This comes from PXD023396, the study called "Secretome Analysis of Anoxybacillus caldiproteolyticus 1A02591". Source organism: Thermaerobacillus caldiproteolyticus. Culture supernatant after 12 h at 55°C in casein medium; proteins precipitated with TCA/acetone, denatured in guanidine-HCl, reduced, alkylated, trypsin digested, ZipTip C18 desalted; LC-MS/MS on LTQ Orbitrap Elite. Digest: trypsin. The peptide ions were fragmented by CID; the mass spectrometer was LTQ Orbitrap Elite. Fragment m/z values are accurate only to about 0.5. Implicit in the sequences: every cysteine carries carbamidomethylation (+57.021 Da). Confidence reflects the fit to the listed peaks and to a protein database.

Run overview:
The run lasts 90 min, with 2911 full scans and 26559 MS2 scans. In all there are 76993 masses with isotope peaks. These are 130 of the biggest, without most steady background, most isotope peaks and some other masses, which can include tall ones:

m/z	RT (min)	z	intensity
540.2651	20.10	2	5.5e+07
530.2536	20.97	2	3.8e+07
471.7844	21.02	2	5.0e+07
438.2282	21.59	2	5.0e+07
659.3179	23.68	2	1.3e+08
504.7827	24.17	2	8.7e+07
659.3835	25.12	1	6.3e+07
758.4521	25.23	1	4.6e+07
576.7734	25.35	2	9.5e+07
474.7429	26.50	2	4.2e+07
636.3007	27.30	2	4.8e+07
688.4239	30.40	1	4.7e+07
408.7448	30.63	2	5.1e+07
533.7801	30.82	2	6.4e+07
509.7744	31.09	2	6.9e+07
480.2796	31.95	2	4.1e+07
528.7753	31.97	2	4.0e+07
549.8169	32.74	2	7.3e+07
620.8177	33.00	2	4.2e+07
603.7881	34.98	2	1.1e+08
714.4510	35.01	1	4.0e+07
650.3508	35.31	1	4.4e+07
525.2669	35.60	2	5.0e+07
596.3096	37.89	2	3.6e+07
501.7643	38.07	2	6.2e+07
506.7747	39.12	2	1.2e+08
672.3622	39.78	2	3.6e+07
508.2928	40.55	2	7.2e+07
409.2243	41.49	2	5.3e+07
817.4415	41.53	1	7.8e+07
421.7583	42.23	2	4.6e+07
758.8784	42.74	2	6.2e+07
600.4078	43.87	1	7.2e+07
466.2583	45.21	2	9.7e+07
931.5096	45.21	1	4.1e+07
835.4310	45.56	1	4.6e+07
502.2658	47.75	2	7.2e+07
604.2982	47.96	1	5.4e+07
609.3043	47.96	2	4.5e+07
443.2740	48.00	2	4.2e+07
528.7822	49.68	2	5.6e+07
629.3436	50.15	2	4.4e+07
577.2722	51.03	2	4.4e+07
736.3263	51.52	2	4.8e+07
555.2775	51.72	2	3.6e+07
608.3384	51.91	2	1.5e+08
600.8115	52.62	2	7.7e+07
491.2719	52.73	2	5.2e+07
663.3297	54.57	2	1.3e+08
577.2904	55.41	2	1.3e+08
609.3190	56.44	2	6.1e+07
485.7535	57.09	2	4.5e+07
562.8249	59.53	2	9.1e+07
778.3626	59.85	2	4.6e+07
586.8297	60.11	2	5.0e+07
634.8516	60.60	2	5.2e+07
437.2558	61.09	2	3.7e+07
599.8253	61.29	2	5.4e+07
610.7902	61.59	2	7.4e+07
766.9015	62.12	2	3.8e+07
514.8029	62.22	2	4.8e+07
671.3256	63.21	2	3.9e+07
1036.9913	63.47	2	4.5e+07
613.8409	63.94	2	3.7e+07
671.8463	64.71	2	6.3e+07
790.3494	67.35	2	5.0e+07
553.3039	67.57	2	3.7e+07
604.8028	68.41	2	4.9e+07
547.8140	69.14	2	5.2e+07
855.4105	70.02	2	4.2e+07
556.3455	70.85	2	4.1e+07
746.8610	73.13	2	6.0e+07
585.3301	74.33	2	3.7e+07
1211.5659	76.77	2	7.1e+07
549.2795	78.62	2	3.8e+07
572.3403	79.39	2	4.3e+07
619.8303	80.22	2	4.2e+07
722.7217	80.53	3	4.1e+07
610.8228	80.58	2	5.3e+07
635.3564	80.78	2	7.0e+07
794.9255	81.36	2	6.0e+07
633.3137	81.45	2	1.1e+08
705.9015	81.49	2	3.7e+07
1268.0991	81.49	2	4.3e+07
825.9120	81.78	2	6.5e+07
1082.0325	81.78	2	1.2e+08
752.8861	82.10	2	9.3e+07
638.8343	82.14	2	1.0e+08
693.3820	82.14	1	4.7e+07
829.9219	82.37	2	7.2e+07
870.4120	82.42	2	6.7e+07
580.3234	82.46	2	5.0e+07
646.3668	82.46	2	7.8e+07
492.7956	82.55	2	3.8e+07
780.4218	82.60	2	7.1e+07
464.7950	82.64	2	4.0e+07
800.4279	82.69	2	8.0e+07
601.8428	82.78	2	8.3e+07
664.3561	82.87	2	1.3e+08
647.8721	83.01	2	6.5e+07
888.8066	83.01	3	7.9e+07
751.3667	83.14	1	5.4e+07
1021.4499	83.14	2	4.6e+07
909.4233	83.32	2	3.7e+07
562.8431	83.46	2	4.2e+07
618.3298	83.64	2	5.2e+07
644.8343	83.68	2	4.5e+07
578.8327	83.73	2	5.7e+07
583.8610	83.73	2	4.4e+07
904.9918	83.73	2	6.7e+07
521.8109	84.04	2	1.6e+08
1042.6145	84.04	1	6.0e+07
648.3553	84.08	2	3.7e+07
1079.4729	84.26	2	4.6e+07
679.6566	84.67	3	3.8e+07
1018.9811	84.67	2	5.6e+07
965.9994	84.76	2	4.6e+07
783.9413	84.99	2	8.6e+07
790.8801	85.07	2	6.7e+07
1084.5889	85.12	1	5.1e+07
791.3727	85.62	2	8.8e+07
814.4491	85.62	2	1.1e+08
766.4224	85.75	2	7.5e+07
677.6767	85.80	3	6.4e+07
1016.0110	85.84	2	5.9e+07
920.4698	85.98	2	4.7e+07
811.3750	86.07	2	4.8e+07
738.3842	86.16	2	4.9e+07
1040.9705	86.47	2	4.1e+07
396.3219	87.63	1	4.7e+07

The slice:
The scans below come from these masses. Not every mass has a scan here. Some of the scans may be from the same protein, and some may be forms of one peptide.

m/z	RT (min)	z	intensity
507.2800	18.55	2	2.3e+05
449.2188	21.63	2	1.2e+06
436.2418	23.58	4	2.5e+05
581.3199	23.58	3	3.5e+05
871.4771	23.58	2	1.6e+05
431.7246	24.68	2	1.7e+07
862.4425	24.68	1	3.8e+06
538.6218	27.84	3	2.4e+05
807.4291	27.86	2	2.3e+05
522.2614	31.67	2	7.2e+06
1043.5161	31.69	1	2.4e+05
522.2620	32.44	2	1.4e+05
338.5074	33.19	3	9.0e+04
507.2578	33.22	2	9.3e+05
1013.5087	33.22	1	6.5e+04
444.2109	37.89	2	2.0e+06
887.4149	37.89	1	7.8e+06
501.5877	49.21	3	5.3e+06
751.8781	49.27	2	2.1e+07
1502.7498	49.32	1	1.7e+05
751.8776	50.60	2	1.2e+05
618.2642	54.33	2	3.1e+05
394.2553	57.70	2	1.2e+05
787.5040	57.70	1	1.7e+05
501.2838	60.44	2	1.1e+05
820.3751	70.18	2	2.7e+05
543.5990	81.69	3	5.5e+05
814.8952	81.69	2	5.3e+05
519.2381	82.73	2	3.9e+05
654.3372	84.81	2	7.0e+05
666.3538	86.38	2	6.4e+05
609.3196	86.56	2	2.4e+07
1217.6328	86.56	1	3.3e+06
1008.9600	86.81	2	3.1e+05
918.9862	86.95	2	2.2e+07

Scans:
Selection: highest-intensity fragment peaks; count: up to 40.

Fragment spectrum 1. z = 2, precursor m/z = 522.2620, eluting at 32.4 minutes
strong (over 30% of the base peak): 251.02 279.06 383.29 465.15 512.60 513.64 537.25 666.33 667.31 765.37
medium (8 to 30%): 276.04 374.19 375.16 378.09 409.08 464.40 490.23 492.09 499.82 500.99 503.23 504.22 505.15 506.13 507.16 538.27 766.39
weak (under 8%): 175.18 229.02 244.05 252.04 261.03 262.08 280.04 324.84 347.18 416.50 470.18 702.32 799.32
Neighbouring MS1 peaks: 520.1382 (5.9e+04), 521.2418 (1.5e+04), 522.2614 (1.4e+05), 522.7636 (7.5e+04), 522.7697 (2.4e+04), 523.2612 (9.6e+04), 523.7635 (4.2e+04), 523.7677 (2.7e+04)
What it could be: {"DYVEYAKR": "99%"}
Interpreted peaks: y1 at 175.18; a2 at 251.02; b2-H2O at 261.03; b2 at 279.06; y3 at 374.19; b3 at 378.09; y6²⁺ at 383.29; y7²⁺ at 465.15; b4 at 507.16; parent-H2O²⁺ at 513.64; y4 at 537.25; y4 iso1 at 538.27; y5 at 666.33; y5 iso1 at 667.31; y6 at 765.37; y6 iso1 at 766.39

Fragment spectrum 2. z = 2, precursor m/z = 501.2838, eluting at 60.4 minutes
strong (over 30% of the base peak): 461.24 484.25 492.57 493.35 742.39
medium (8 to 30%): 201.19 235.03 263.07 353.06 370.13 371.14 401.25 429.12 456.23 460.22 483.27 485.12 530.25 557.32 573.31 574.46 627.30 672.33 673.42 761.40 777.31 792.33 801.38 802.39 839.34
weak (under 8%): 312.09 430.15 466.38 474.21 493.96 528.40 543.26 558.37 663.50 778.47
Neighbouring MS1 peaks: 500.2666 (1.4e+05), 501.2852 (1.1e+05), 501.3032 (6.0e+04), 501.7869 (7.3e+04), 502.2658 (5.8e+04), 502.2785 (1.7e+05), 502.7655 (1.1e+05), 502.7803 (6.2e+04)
What it could be: {"LSEVIDAVR": "98%"}
Interpreted peaks: b2 at 201.19; b3-H2O at 312.09; y7²⁺ or a4 at 401.25; b4 at 429.12; b4 iso1 at 430.15; y4 at 460.22; parent-H2O²⁺ at 492.57; y5 at 573.31; y6 at 672.33; y7 at 801.38

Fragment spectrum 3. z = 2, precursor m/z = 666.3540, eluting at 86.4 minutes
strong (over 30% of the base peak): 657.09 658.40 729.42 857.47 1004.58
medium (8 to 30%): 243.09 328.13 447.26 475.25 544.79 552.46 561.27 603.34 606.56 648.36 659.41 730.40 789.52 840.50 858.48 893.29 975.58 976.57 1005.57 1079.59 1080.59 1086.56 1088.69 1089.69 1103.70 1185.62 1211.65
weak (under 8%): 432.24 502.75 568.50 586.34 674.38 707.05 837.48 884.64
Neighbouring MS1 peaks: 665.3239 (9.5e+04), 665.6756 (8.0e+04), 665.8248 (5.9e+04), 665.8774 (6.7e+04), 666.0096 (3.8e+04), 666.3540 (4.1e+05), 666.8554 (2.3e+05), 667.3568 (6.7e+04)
What it could be: {"IDVFQAPEWVK": "99%"}
Interpreted peaks: b3 at 328.13; y3 at 432.24; a4 at 447.26; b4 at 475.25; y8²⁺ at 502.75; y9²⁺ at 552.46; y4 at 561.27; b5-NH3 at 586.34; b5 at 603.34; parent-H2O²⁺ at 657.09; y5 at 658.40; y5 iso1 at 659.41; b6 at 674.38; y6 at 729.42; y6 iso1 at 730.40; y7-NH3 at 840.50; y7 at 857.47; y7 iso1 at 858.48; y8 at 1004.58; y8 iso1 at 1005.57; b9 at 1086.56; y9 at 1103.70; b10 at 1185.62

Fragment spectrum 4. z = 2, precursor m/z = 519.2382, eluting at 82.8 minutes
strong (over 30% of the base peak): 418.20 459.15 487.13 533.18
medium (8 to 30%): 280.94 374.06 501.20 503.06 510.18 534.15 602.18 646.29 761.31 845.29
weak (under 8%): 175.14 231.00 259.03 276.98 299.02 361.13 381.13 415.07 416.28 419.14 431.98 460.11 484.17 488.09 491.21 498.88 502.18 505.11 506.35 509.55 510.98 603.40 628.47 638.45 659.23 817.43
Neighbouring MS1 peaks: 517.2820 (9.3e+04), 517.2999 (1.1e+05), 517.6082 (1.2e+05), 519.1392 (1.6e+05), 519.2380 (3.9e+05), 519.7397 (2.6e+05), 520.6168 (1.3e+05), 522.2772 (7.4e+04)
What it could be: {"EFDIDGWR": "99%"}
Interpreted peaks: y1 at 175.14; b2-H2O at 259.03; b2 at 276.98; y2 at 361.13; b3-H2O at 374.06; y6²⁺ at 381.13; y3 at 418.20; y3 iso1 at 419.14; b4-H2O at 487.13; b4-H2O iso1 at 488.09; b4 at 505.11; parent-H2O²⁺ at 510.18; y4 at 533.18; y4 iso1 at 534.15; b5-H2O at 602.18; y5 at 646.29; b6-H2O at 659.23; y6 at 761.31; b7-H2O at 845.29

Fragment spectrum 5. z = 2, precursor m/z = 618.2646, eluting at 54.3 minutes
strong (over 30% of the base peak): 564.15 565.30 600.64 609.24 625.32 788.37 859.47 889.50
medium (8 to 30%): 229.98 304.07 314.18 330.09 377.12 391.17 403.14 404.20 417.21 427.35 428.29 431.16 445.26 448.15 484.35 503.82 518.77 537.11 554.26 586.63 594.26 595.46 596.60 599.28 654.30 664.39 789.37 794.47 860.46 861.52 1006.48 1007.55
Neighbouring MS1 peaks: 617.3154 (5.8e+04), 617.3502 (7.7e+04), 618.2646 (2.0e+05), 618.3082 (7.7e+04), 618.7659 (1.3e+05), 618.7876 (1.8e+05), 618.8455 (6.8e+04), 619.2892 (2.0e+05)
What it could be: {"DNFAYAYDEK": "99%"}
Interpreted peaks: b2 at 229.98; b3 at 377.12; y3 at 391.17; b4-NH3 at 431.16; b4 at 448.15; y8²⁺ at 503.82; y4 at 554.26; b5-NH3 at 594.26; parent-H2O²⁺ at 609.24; y5 at 625.32; a6 at 654.30; y6 at 788.37; y6 iso1 at 789.37; y7 at 859.47; y7 iso1 at 860.46; y8 at 1006.48; y8 iso1 at 1007.55

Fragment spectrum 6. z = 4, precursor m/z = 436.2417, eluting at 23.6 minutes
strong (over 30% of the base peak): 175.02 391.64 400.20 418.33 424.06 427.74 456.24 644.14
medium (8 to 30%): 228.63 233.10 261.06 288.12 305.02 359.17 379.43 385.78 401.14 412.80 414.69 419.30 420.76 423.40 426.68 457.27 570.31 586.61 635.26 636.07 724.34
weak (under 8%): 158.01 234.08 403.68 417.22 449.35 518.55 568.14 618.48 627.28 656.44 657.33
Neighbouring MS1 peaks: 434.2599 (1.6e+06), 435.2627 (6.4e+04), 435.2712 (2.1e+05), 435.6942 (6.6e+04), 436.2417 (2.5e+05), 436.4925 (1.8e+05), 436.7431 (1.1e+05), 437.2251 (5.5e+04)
What it could be: {"KLHQTVVHNDNPAIR": "99%"}
Interpreted peaks: y1-NH3 at 158.01; y1 at 175.02; y4²⁺ at 228.63; y2 at 288.12; y3 at 359.17; y7²⁺ at 400.20; b7²⁺ at 403.68; y11³⁺ at 412.80; y4 at 456.24; y4 iso1 at 457.27; y9²⁺ at 518.55; y5 at 570.31; y11²⁺ at 618.48; b11-NH3²⁺ or b11-H2O²⁺ at 635.26; b11²⁺ at 644.14

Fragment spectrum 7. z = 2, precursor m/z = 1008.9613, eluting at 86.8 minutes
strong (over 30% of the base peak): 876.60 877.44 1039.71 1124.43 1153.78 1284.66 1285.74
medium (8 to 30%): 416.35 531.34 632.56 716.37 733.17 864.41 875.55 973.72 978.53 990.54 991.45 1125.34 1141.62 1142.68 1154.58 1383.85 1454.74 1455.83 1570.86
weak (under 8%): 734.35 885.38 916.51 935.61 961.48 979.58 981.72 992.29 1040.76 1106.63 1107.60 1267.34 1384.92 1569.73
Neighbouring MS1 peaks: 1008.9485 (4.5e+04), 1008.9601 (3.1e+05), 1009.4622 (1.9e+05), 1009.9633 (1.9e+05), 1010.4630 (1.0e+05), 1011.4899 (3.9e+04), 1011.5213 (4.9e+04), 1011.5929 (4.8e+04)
What it could be: {"GDQFDAVMNYPFTN[+0.9840]GALR": "95%"}
Interpreted peaks: y4 at 416.35; y5 at 531.34; y6 at 632.56; b7-NH3 at 716.37; b7 at 733.17; b7 iso1 at 734.35; b8 at 864.41; y8 at 876.60; y8 iso1 at 877.44; b9-NH3 at 961.48; b9 at 978.53; b9 iso1 at 979.58; y9 at 1039.71; y9 iso1 at 1040.76; b10 at 1141.62; b10 iso1 at 1142.68; y10 at 1153.78; y10 iso1 at 1154.58; y11 at 1284.66; y11 iso1 at 1285.74; y12 at 1383.85; y12 iso1 at 1384.92; y13 at 1454.74; y13 iso1 at 1455.83; y14 at 1569.73

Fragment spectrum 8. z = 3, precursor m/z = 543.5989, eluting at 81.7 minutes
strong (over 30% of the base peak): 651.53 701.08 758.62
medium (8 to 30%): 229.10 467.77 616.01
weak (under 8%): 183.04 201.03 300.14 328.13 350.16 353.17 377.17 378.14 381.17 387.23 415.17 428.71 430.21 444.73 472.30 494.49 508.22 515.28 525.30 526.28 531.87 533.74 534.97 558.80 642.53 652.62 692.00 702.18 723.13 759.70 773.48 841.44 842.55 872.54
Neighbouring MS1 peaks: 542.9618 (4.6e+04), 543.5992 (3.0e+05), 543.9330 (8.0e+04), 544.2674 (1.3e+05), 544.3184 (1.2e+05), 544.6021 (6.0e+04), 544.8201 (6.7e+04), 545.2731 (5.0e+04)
What it could be: {"LDVANEVDHQFWR": "99%"}
Interpreted peaks: a2 at 201.03; b2 at 229.10; b3 at 328.13; y6²⁺ at 444.73; y11³⁺ at 467.77; y7²⁺ at 494.49; y9²⁺ at 616.01; y10²⁺ at 651.53; y11-H2O²⁺ at 692.00; y11²⁺ at 701.08; y12²⁺ at 758.62; y5 at 773.48

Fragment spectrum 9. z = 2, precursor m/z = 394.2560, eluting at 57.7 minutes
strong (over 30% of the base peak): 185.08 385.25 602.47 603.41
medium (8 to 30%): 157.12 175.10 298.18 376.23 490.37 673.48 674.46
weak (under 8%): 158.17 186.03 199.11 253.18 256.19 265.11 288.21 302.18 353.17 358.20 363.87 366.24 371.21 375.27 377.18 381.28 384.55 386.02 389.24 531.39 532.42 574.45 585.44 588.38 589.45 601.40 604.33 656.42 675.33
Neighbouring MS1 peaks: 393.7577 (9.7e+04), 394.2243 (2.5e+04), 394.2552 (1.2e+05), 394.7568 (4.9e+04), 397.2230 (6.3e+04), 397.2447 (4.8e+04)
What it could be: {"LAITLTR": "98%"}
Interpreted peaks: a2 or y1-H2O at 157.12; y1 at 175.10; b2 at 185.08; b3 at 298.18; y5²⁺ at 302.18; b4-H2O at 381.28; parent-H2O²⁺ at 385.25; y3 at 389.24; y4 at 490.37; y5 at 603.41; y5 iso1 at 604.33; y6-H2O at 656.42; y6 at 674.46; y6 iso1 at 675.33

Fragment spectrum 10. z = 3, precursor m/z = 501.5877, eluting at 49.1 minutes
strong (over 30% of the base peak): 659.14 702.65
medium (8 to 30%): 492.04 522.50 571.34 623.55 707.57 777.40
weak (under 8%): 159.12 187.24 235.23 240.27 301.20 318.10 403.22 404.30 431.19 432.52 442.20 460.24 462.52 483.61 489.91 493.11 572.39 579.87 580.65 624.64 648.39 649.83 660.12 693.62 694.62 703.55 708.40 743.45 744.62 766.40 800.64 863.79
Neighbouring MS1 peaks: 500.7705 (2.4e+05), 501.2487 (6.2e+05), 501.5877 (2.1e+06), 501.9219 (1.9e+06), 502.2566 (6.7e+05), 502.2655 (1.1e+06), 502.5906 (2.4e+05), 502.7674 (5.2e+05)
What it could be: {"VSASDYHPEGLTVK": "99%"}
Interpreted peaks: a2 at 159.12; b2 at 187.24; y9²⁺ or b10²⁺ at 522.50; y10²⁺ at 579.87; y11²⁺ at 623.55; y12-H2O²⁺ at 649.83; y12²⁺ at 659.14; y13²⁺ at 702.65; y7 at 743.45; y7 iso1 at 744.62

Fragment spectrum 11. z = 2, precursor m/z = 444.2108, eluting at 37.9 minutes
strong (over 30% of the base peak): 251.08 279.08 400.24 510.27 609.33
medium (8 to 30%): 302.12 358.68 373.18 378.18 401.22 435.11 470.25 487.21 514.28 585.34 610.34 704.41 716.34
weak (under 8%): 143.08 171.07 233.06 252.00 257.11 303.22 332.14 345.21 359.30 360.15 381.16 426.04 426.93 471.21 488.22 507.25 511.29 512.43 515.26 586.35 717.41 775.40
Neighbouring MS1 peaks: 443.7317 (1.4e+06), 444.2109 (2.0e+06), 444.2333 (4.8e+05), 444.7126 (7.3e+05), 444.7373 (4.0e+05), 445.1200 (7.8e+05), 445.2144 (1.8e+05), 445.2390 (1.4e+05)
Against scan 1, the neutral mass is about 156.10 Da lighter. The peaks in common include scan 1's b2, b3 and b4. Moved by the same mass: that scan's y4 to 381.16 (y3 here), y5 to 510.27 (y4 here), y6 to 609.33 (y5 here).
What it could be: {"DYVEYAK": "85%"}
Interpreted peaks: a2 at 251.08; b2 at 279.08; b3 at 378.18; y3 at 381.16; parent-H2O²⁺ at 435.11; b4 at 507.25; y4 at 510.27; y4 iso1 at 511.29; y5 at 609.33; y5 iso1 at 610.34

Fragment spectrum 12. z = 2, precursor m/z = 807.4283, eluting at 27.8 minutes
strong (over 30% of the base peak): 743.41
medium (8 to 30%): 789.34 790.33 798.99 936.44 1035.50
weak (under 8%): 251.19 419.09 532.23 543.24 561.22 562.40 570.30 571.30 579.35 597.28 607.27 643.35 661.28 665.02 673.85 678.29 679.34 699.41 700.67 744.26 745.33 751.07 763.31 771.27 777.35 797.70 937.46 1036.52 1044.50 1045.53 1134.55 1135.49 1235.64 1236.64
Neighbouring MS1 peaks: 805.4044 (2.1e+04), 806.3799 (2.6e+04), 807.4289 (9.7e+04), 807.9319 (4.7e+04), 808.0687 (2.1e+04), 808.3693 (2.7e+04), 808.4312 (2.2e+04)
What it could be: {"LHQTVVHNDNPAIR": "99%"}
Interpreted peaks: b2 at 251.19; b5-H2O at 561.22; y5 at 570.30; y5 iso1 at 571.30; b5 at 579.35; b6-NH3 at 661.28; b6 at 678.29; y13²⁺ at 751.07; y8 at 936.44; y8 iso1 at 937.46; y9 at 1035.50; y9 iso1 at 1036.52; b9 at 1044.50; b9 iso1 at 1045.53; y10 at 1134.55; y10 iso1 at 1135.49; y11 at 1235.64; y11 iso1 at 1236.64

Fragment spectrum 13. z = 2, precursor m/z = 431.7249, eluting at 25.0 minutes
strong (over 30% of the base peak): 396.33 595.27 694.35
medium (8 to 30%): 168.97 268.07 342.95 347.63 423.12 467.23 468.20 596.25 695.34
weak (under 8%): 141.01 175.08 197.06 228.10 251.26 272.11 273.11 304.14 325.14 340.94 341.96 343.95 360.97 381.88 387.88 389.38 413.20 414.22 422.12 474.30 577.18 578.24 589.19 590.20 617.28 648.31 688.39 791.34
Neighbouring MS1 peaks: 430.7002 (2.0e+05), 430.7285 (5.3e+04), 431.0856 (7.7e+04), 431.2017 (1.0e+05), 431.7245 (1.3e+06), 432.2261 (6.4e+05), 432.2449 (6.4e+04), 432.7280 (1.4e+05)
What it could be: {"APVQYER": "99%"}
Interpreted peaks: a2 at 141.01; b2 at 168.97; y1 at 175.08; b3 at 268.07; y2 at 304.14; y5²⁺ at 347.63; b4 or y6²⁺ at 396.33; y3 at 467.23; y3 iso1 at 468.20; y4-H2O at 577.18; y4 at 595.27; y4 iso1 at 596.25; b6 at 688.39; y5 at 694.35; y5 iso1 at 695.34; y6 at 791.34

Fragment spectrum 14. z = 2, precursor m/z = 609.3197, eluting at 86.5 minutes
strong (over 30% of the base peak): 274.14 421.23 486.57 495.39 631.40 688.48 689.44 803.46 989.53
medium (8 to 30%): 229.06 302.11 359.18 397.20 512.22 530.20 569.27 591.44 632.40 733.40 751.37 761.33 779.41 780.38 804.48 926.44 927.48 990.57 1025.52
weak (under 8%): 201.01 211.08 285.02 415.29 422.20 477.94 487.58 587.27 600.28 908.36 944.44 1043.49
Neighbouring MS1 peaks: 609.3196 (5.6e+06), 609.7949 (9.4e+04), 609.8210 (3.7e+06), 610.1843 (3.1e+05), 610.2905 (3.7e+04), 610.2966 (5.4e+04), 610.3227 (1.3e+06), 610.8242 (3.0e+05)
What it could be: {"EVWDGPLFVR": "99%"}
Interpreted peaks: a2 at 201.01; b2-H2O at 211.08; b2 at 229.06; y2 at 274.14; b3-H2O at 397.20; b3 at 415.29; y3 at 421.23; y3 iso1 at 422.20; y8²⁺ at 495.39; b4-H2O at 512.22; b4 at 530.20; b5-H2O at 569.27; b5 at 587.27; parent-H2O²⁺ at 600.28; y5 at 631.40; y5 iso1 at 632.40; y6 at 688.48; y6 iso1 at 689.44; b7-H2O at 779.41; b7-H2O iso1 at 780.38; y7 at 803.46; y7 iso1 at 804.48; b8-H2O at 926.44; b8-H2O iso1 at 927.48; b8 at 944.44; y8 at 989.53; y8 iso1 at 990.57; b9-H2O at 1025.52; b9 at 1043.49

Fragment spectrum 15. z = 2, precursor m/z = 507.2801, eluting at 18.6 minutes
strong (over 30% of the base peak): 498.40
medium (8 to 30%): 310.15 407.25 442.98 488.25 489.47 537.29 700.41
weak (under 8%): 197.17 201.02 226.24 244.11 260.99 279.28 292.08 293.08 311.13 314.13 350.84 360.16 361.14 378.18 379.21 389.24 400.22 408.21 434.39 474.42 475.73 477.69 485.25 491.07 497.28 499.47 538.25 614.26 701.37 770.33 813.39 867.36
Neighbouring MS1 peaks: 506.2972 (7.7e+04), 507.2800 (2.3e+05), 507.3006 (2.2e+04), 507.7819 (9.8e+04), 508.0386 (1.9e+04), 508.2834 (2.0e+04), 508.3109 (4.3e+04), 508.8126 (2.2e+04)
What it could be: {"EAIYHRPK": "99%"}
Interpreted peaks: b2 at 201.02; y2 at 244.11; b3 at 314.13; y5²⁺ at 350.84; y3 at 400.22; y6²⁺ at 407.25; y7²⁺ at 442.98; parent-H2O²⁺ at 498.40; y4 at 537.29; y4 iso1 at 538.25; b5 at 614.26; y5 at 700.41; y5 iso1 at 701.37; b6 at 770.33

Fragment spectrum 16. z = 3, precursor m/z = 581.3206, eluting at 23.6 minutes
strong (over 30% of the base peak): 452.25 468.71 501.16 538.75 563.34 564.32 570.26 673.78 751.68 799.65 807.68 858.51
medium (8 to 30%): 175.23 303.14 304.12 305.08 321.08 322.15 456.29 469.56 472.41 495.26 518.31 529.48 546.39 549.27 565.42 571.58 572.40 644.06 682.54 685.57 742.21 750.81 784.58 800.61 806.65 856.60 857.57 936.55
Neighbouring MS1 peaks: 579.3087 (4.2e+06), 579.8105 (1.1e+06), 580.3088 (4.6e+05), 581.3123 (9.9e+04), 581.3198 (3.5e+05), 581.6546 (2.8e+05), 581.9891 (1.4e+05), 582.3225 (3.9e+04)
Same neutral mass as scan 6, at another charge and at about the same time. Shared peaks include that scan's b11²⁺, y1, y4, y5 and y9²⁺.
What it could be: {"KLHQTVVHNDNPAIR": "99%"}
Interpreted peaks: y1 at 175.23; y4 at 456.29; y8²⁺ at 468.71; b8²⁺ at 472.41; y13³⁺ at 501.16; y9²⁺ at 518.31; b9²⁺ at 529.48; y14³⁺ at 538.75; y5 at 570.26; b11²⁺ at 644.06; y12²⁺ at 682.54; y6 at 685.57; y13-H2O²⁺ at 742.21; b14²⁺ at 784.58; y7 at 799.65; y7 iso1 at 800.61; b7 at 806.65; y14²⁺ at 807.68; y8 at 936.55

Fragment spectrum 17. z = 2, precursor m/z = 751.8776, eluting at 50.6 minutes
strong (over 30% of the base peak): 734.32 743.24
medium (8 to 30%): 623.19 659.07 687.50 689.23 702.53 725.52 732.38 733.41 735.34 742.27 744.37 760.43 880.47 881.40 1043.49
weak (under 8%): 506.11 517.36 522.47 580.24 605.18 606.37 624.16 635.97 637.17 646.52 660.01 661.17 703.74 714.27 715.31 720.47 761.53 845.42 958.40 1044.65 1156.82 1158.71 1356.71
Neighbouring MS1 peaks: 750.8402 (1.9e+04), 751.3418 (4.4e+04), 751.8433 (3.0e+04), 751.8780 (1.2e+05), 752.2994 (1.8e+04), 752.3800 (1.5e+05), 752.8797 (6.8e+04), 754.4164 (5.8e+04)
What it could be: {"VSASDYHPEGLTVK": "99%"}
Interpreted peaks: y5 at 517.36; b6-H2O at 605.18; b6 at 623.19; b6 iso1 at 624.16; y6 at 646.52; y12²⁺ at 659.07; y13²⁺ at 702.53; y7-H2O at 725.52; a7 at 732.38; b7-H2O at 742.27; b7 at 760.43; b7 iso1 at 761.53; y8 at 880.47; y8 iso1 at 881.40; a9 at 958.40; b10 or y9 at 1043.49; y10 at 1158.71; b13 at 1356.71

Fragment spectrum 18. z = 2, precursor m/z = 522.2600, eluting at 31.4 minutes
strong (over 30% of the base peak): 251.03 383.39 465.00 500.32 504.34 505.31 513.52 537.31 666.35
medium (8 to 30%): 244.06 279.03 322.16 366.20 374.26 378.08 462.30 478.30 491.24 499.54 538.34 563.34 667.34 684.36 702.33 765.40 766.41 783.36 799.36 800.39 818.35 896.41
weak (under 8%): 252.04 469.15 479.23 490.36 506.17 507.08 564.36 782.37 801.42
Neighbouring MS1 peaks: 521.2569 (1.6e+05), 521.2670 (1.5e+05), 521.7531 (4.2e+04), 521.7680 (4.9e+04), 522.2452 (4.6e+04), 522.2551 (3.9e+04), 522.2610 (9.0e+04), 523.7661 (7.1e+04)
Same precursor as scan 1. Shared peaks include that scan's b3, b4, y3, y4, y5, y6, y6²⁺ and y7²⁺.
What it could be: {"DYVEYAKR": "98%"}
Interpreted peaks: a2 at 251.03; b2 at 279.03; y3 at 374.26; b3 at 378.08; y6²⁺ at 383.39; y7²⁺ at 465.00; b4 at 507.08; parent-H2O²⁺ at 513.52; y4 at 537.31; y4 iso1 at 538.34; y5 at 666.35; y5 iso1 at 667.34; y6 at 765.40; y6 iso1 at 766.41

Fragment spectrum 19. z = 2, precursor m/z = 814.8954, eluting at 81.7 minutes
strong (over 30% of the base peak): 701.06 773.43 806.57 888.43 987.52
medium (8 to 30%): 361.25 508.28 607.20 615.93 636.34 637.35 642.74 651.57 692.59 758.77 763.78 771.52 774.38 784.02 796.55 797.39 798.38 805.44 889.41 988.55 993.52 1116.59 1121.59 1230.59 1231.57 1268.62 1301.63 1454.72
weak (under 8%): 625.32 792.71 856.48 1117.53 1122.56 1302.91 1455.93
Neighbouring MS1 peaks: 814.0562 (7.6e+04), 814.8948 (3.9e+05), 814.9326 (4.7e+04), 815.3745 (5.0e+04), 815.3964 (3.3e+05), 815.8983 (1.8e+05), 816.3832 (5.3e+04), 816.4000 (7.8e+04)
Same neutral mass as scan 8, in a different charge state and at about the same time. Shared peaks include that scan's y5, y9²⁺, y10²⁺ and y11²⁺.
What it could be: {"LDVANEVDHQFWR": "99%"}
Interpreted peaks: y2 at 361.25; y3 at 508.28; y9²⁺ at 615.93; b6-NH3 at 625.32; y4 at 636.34; y4 iso1 at 637.35; y10²⁺ at 651.57; y11²⁺ at 701.06; y5 at 773.43; y5 iso1 at 774.38; b8 at 856.48; y6 at 888.43; y6 iso1 at 889.41; y7 at 987.52; y7 iso1 at 988.55; b9 at 993.52; y8 at 1116.59; y8 iso1 at 1117.53; b10 at 1121.59; b10 iso1 at 1122.56; y9 at 1230.59; y9 iso1 at 1231.57; b11 at 1268.62; y10 at 1301.63; b12 at 1454.72

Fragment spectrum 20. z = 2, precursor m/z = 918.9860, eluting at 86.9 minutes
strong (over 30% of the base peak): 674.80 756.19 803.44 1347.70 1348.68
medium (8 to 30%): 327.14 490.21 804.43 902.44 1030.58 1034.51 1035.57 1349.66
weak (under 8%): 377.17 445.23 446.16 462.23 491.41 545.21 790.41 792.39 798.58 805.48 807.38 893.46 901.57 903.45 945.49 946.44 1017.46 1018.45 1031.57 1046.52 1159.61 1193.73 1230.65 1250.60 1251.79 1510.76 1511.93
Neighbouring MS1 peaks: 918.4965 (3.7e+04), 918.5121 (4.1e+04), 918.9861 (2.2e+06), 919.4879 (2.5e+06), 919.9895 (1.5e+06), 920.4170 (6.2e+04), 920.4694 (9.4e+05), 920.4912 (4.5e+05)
What it could be: {"INVYPGYQVPFAEAIR": "99%"}
Interpreted peaks: b3 at 327.14; a4 at 462.23; b4 at 490.21; y12²⁺ at 674.80; y13²⁺ at 756.19; b7-NH3 at 790.41; y7 at 803.44; y7 iso1 at 804.43; b7 at 807.38; y8 at 902.44; y8 iso1 at 903.45; b9-NH3 at 1017.46; b9-NH3 iso1 at 1018.45; y9 at 1030.58; y9 iso1 at 1031.57; b9 at 1034.51; b9 iso1 at 1035.57; y10 at 1193.73; y12 at 1347.70; y12 iso1 at 1348.68; y13 at 1510.76; y13 iso1 at 1511.93

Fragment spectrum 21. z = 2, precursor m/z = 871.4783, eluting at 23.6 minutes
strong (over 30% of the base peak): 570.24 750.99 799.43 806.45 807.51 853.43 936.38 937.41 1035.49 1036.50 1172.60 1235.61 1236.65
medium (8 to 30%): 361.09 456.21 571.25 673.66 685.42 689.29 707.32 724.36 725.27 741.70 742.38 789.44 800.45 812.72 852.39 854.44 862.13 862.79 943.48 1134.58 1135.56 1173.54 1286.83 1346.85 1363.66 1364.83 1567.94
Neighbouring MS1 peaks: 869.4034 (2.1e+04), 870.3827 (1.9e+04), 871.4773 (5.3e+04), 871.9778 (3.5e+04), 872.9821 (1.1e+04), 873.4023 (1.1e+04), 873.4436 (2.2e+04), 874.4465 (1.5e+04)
Same neutral mass as scan 16, in a different charge state and at about the same time. Shared peaks include scan 16's b7, y4, y5, y6, y7, y8 and y14²⁺.
What it could be: {"KLHQTVVHNDNPAIR": "99%"}
Interpreted peaks: b3-H2O at 361.09; y4 at 456.21; y5 at 570.24; y5 iso1 at 571.25; y6 at 685.42; b6-H2O at 689.29; b6 at 707.32; y13²⁺ at 750.99; b7-NH3 at 789.44; y7 at 799.43; y7 iso1 at 800.45; b7 at 806.45; y14²⁺ at 807.51; y8 at 936.38; y8 iso1 at 937.41; b8 at 943.48; y9 at 1035.49; y9 iso1 at 1036.50; y10 at 1134.58; y10 iso1 at 1135.56; b10 at 1172.60; b10 iso1 at 1173.54; y11 at 1235.61; y11 iso1 at 1236.65; y12 at 1363.66; y12 iso1 at 1364.83; b14 at 1567.94

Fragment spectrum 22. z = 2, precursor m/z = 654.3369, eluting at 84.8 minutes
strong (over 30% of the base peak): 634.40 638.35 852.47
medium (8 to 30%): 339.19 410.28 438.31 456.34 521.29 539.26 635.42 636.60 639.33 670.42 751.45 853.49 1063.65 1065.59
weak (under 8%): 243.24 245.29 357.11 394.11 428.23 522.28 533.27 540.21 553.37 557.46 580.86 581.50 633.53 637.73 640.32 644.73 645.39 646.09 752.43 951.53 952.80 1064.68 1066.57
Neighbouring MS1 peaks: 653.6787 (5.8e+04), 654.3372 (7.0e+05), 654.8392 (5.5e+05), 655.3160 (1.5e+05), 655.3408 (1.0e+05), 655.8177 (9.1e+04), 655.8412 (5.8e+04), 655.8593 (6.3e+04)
What it could be: {"EINVTLPFSCK": "99%"}
Interpreted peaks: b2 at 243.24; b3-H2O at 339.19; b3 at 357.11; y3 at 394.11; a4 at 428.23; b4-H2O at 438.31; b4 at 456.34; y9²⁺ at 533.27; b5-H2O at 539.26; b5-H2O iso1 at 540.21; b5 at 557.46; y10-H2O²⁺ at 580.86; y5 at 638.35; y5 iso1 at 639.33; parent-H2O²⁺ at 645.39; b6 at 670.42; y6 at 751.45; y6 iso1 at 752.43; y7 at 852.47; y7 iso1 at 853.49; y8 at 951.53; y9 at 1065.59; y9 iso1 at 1066.57

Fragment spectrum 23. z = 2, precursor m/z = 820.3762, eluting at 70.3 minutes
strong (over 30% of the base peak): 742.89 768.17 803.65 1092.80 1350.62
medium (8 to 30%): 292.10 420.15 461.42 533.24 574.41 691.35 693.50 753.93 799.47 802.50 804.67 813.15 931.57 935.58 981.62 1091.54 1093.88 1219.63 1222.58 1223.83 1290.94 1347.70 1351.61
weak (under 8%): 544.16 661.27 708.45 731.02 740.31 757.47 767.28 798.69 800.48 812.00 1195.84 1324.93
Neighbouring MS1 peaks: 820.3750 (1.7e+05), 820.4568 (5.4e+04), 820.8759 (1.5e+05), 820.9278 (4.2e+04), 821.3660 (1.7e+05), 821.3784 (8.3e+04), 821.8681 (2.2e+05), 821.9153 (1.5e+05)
What it could be: unidentified

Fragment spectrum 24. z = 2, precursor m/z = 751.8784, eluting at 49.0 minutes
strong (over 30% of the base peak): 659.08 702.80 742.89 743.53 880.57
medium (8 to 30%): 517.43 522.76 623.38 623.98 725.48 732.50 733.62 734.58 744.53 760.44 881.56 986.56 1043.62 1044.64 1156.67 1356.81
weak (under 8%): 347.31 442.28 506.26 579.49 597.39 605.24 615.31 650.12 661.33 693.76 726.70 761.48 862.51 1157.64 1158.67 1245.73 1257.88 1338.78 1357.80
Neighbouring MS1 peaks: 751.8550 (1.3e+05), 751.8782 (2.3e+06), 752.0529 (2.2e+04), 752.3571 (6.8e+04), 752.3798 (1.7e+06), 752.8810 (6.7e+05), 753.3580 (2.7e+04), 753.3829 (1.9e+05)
Same neutral mass as scan 10, at another charge and at about the same time. Shared peaks include scan 10's y7, y12²⁺ and y13²⁺.
What it could be: {"VSASDYHPEGLTVK": "99%"}
Interpreted peaks: y3 at 347.31; b5-H2O at 442.28; y5 at 517.43; b6-H2O at 605.24; b6 at 623.38; y12-H2O²⁺ at 650.12; y12²⁺ at 659.08; y13²⁺ at 702.80; y7-H2O at 725.48; a7 at 732.50; parent-H2O²⁺ at 742.89; y7 at 743.53; y7 iso1 at 744.53; b7 at 760.44; b7 iso1 at 761.48; y8-H2O at 862.51; y8 at 880.57; y8 iso1 at 881.56; b9 at 986.56; y9 at 1043.62; y9 iso1 at 1044.64; b11 at 1156.67; b11 iso1 at 1157.64; y10 at 1158.67; y11 at 1245.73; b13-H2O at 1338.78; b13 at 1356.81; b13 iso1 at 1357.80

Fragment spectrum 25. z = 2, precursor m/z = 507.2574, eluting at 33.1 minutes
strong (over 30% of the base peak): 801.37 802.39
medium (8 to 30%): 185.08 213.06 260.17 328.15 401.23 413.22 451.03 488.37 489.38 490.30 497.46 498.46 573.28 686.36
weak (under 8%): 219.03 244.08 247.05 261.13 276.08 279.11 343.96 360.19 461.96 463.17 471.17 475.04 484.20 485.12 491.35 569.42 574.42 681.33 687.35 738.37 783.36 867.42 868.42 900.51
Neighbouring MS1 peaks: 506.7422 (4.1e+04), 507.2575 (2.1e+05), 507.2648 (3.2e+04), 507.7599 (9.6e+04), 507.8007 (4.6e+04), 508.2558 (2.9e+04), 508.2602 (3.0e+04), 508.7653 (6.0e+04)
What it could be: {"LVDLCHEK": "99%"}
Interpreted peaks: a2 at 185.08; b2 at 213.06; y2 at 276.08; b3 at 328.15; y6²⁺ at 401.23; y3 at 413.22; y7²⁺ at 451.03; y4 at 573.28; y4 iso1 at 574.42; y5 at 686.36; y5 iso1 at 687.35; b6 at 738.37; y6-H2O at 783.36; y6 at 801.37; y6 iso1 at 802.39; b7 at 867.42; y7 at 900.51

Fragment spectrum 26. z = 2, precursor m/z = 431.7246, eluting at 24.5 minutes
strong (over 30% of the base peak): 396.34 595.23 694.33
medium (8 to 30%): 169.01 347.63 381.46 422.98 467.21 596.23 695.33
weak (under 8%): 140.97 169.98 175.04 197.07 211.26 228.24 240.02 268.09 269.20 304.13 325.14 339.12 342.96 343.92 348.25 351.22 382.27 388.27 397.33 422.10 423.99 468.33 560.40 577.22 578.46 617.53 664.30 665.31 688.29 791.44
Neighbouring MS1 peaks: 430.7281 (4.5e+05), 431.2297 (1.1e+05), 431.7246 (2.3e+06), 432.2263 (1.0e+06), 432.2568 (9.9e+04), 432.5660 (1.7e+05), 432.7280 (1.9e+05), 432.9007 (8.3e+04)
Same precursor as scan 13. The peaks in common include scan 13's b3, b6, y1, y2, y3, y4, y5 and y5²⁺.
What it could be: {"APVQYER": "99%"}
Interpreted peaks: a2 at 140.97; b2 at 169.01; y1 at 175.04; b3 at 268.09; y2 at 304.13; y5²⁺ at 347.63; y6²⁺ at 396.34; parent-H2O²⁺ at 422.98; y3 at 467.21; y3 iso1 at 468.33; y4-H2O at 577.22; y4 at 595.23; y4 iso1 at 596.23; b6 at 688.29; y5 at 694.33; y5 iso1 at 695.33

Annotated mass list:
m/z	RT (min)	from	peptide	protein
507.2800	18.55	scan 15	EAIYHRPK	Glycosidase (A0A7W0BYE4)
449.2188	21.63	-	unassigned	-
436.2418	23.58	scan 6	KLHQTVVHNDNPAIR	rpmD
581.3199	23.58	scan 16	KLHQTVVHNDNPAIR	rpmD
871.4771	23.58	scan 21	KLHQTVVHNDNPAIR	rpmD
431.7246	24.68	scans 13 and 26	APVQYER	namA
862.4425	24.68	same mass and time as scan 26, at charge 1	APVQYER	namA
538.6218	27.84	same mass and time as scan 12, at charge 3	LHQTVVHNDNPAIR	rpmD
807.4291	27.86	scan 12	LHQTVVHNDNPAIR	rpmD
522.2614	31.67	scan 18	DYVEYAKR	namA
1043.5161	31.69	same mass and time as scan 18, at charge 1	DYVEYAKR	namA
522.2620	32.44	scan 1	DYVEYAKR	namA
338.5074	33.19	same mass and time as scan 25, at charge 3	LVDLCHEK	Glycosidase (A0A7W0BYE4)
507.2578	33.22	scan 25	LVDLCHEK	Glycosidase (A0A7W0BYE4)
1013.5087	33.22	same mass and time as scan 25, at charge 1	LVDLCHEK	Glycosidase (A0A7W0BYE4)
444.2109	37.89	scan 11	DYVEYAK	namA
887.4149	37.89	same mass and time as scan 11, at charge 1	DYVEYAK	namA
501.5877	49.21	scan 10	VSASDYHPEGLTVK	namA
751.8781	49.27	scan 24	VSASDYHPEGLTVK	namA
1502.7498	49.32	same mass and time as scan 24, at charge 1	VSASDYHPEGLTVK	namA
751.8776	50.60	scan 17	VSASDYHPEGLTVK	namA
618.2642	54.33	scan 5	DNFAYAYDEK	Glycosidase (A0A7W0BYE4)
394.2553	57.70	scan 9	LAITLTR	rpmD
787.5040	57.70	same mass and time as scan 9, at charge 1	LAITLTR	rpmD
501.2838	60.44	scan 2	LSEVIDAVR	namA
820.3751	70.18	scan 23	unassigned	-
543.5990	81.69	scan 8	LDVANEVDHQFWR	Glycosidase (A0A7W0BYE4)
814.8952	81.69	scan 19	LDVANEVDHQFWR	Glycosidase (A0A7W0BYE4)
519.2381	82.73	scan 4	EFDIDGWR	Glycosidase (A0A7W0BYE4)
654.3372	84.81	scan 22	EINVTLPFSCK	Glycosidase (A0A7W0BYE4)
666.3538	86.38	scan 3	IDVFQAPEWVK	Glycosidase (A0A7W0BYE4)
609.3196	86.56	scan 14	EVWDGPLFVR	namA
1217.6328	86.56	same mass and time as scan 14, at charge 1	EVWDGPLFVR	namA
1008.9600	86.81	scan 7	GDQFDAVMNYPFTN[+0.9840]GALR	Glycosidase (A0A7W0BYE4)
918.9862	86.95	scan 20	INVYPGYQVPFAEAIR	namA

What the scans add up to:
- Scans 1, 2, 10, 11, 13, 14, 17, 18, 20, 24 and 26: 7 peptides of NADPH dehydrogenase (namA, A0A7V9Z3K7, Thermaerobacillus caldiproteolyticus). These scans cover residues 197-237, 258-273 and 330-336 of its 338 residues.
- Scans 3, 4, 5, 7, 8, 15, 19, 22 and 25: 8 peptides of Glycosidase (HNR31_001639, A0A7W0BYE4, Thermaerobacillus caldiproteolyticus). These scans cover residues 4-21, 123-133, 228-235, 319-339, 368-385 and 542-552 of its 590 residues.
- Scans 6, 9, 12, 16 and 21: 3 peptides of Large ribosomal subunit protein uL30 (rpmD, A0A7W0C0G1, Thermaerobacillus caldiproteolyticus). These scans cover residues 5-11 and 31-45 of its 62 residues.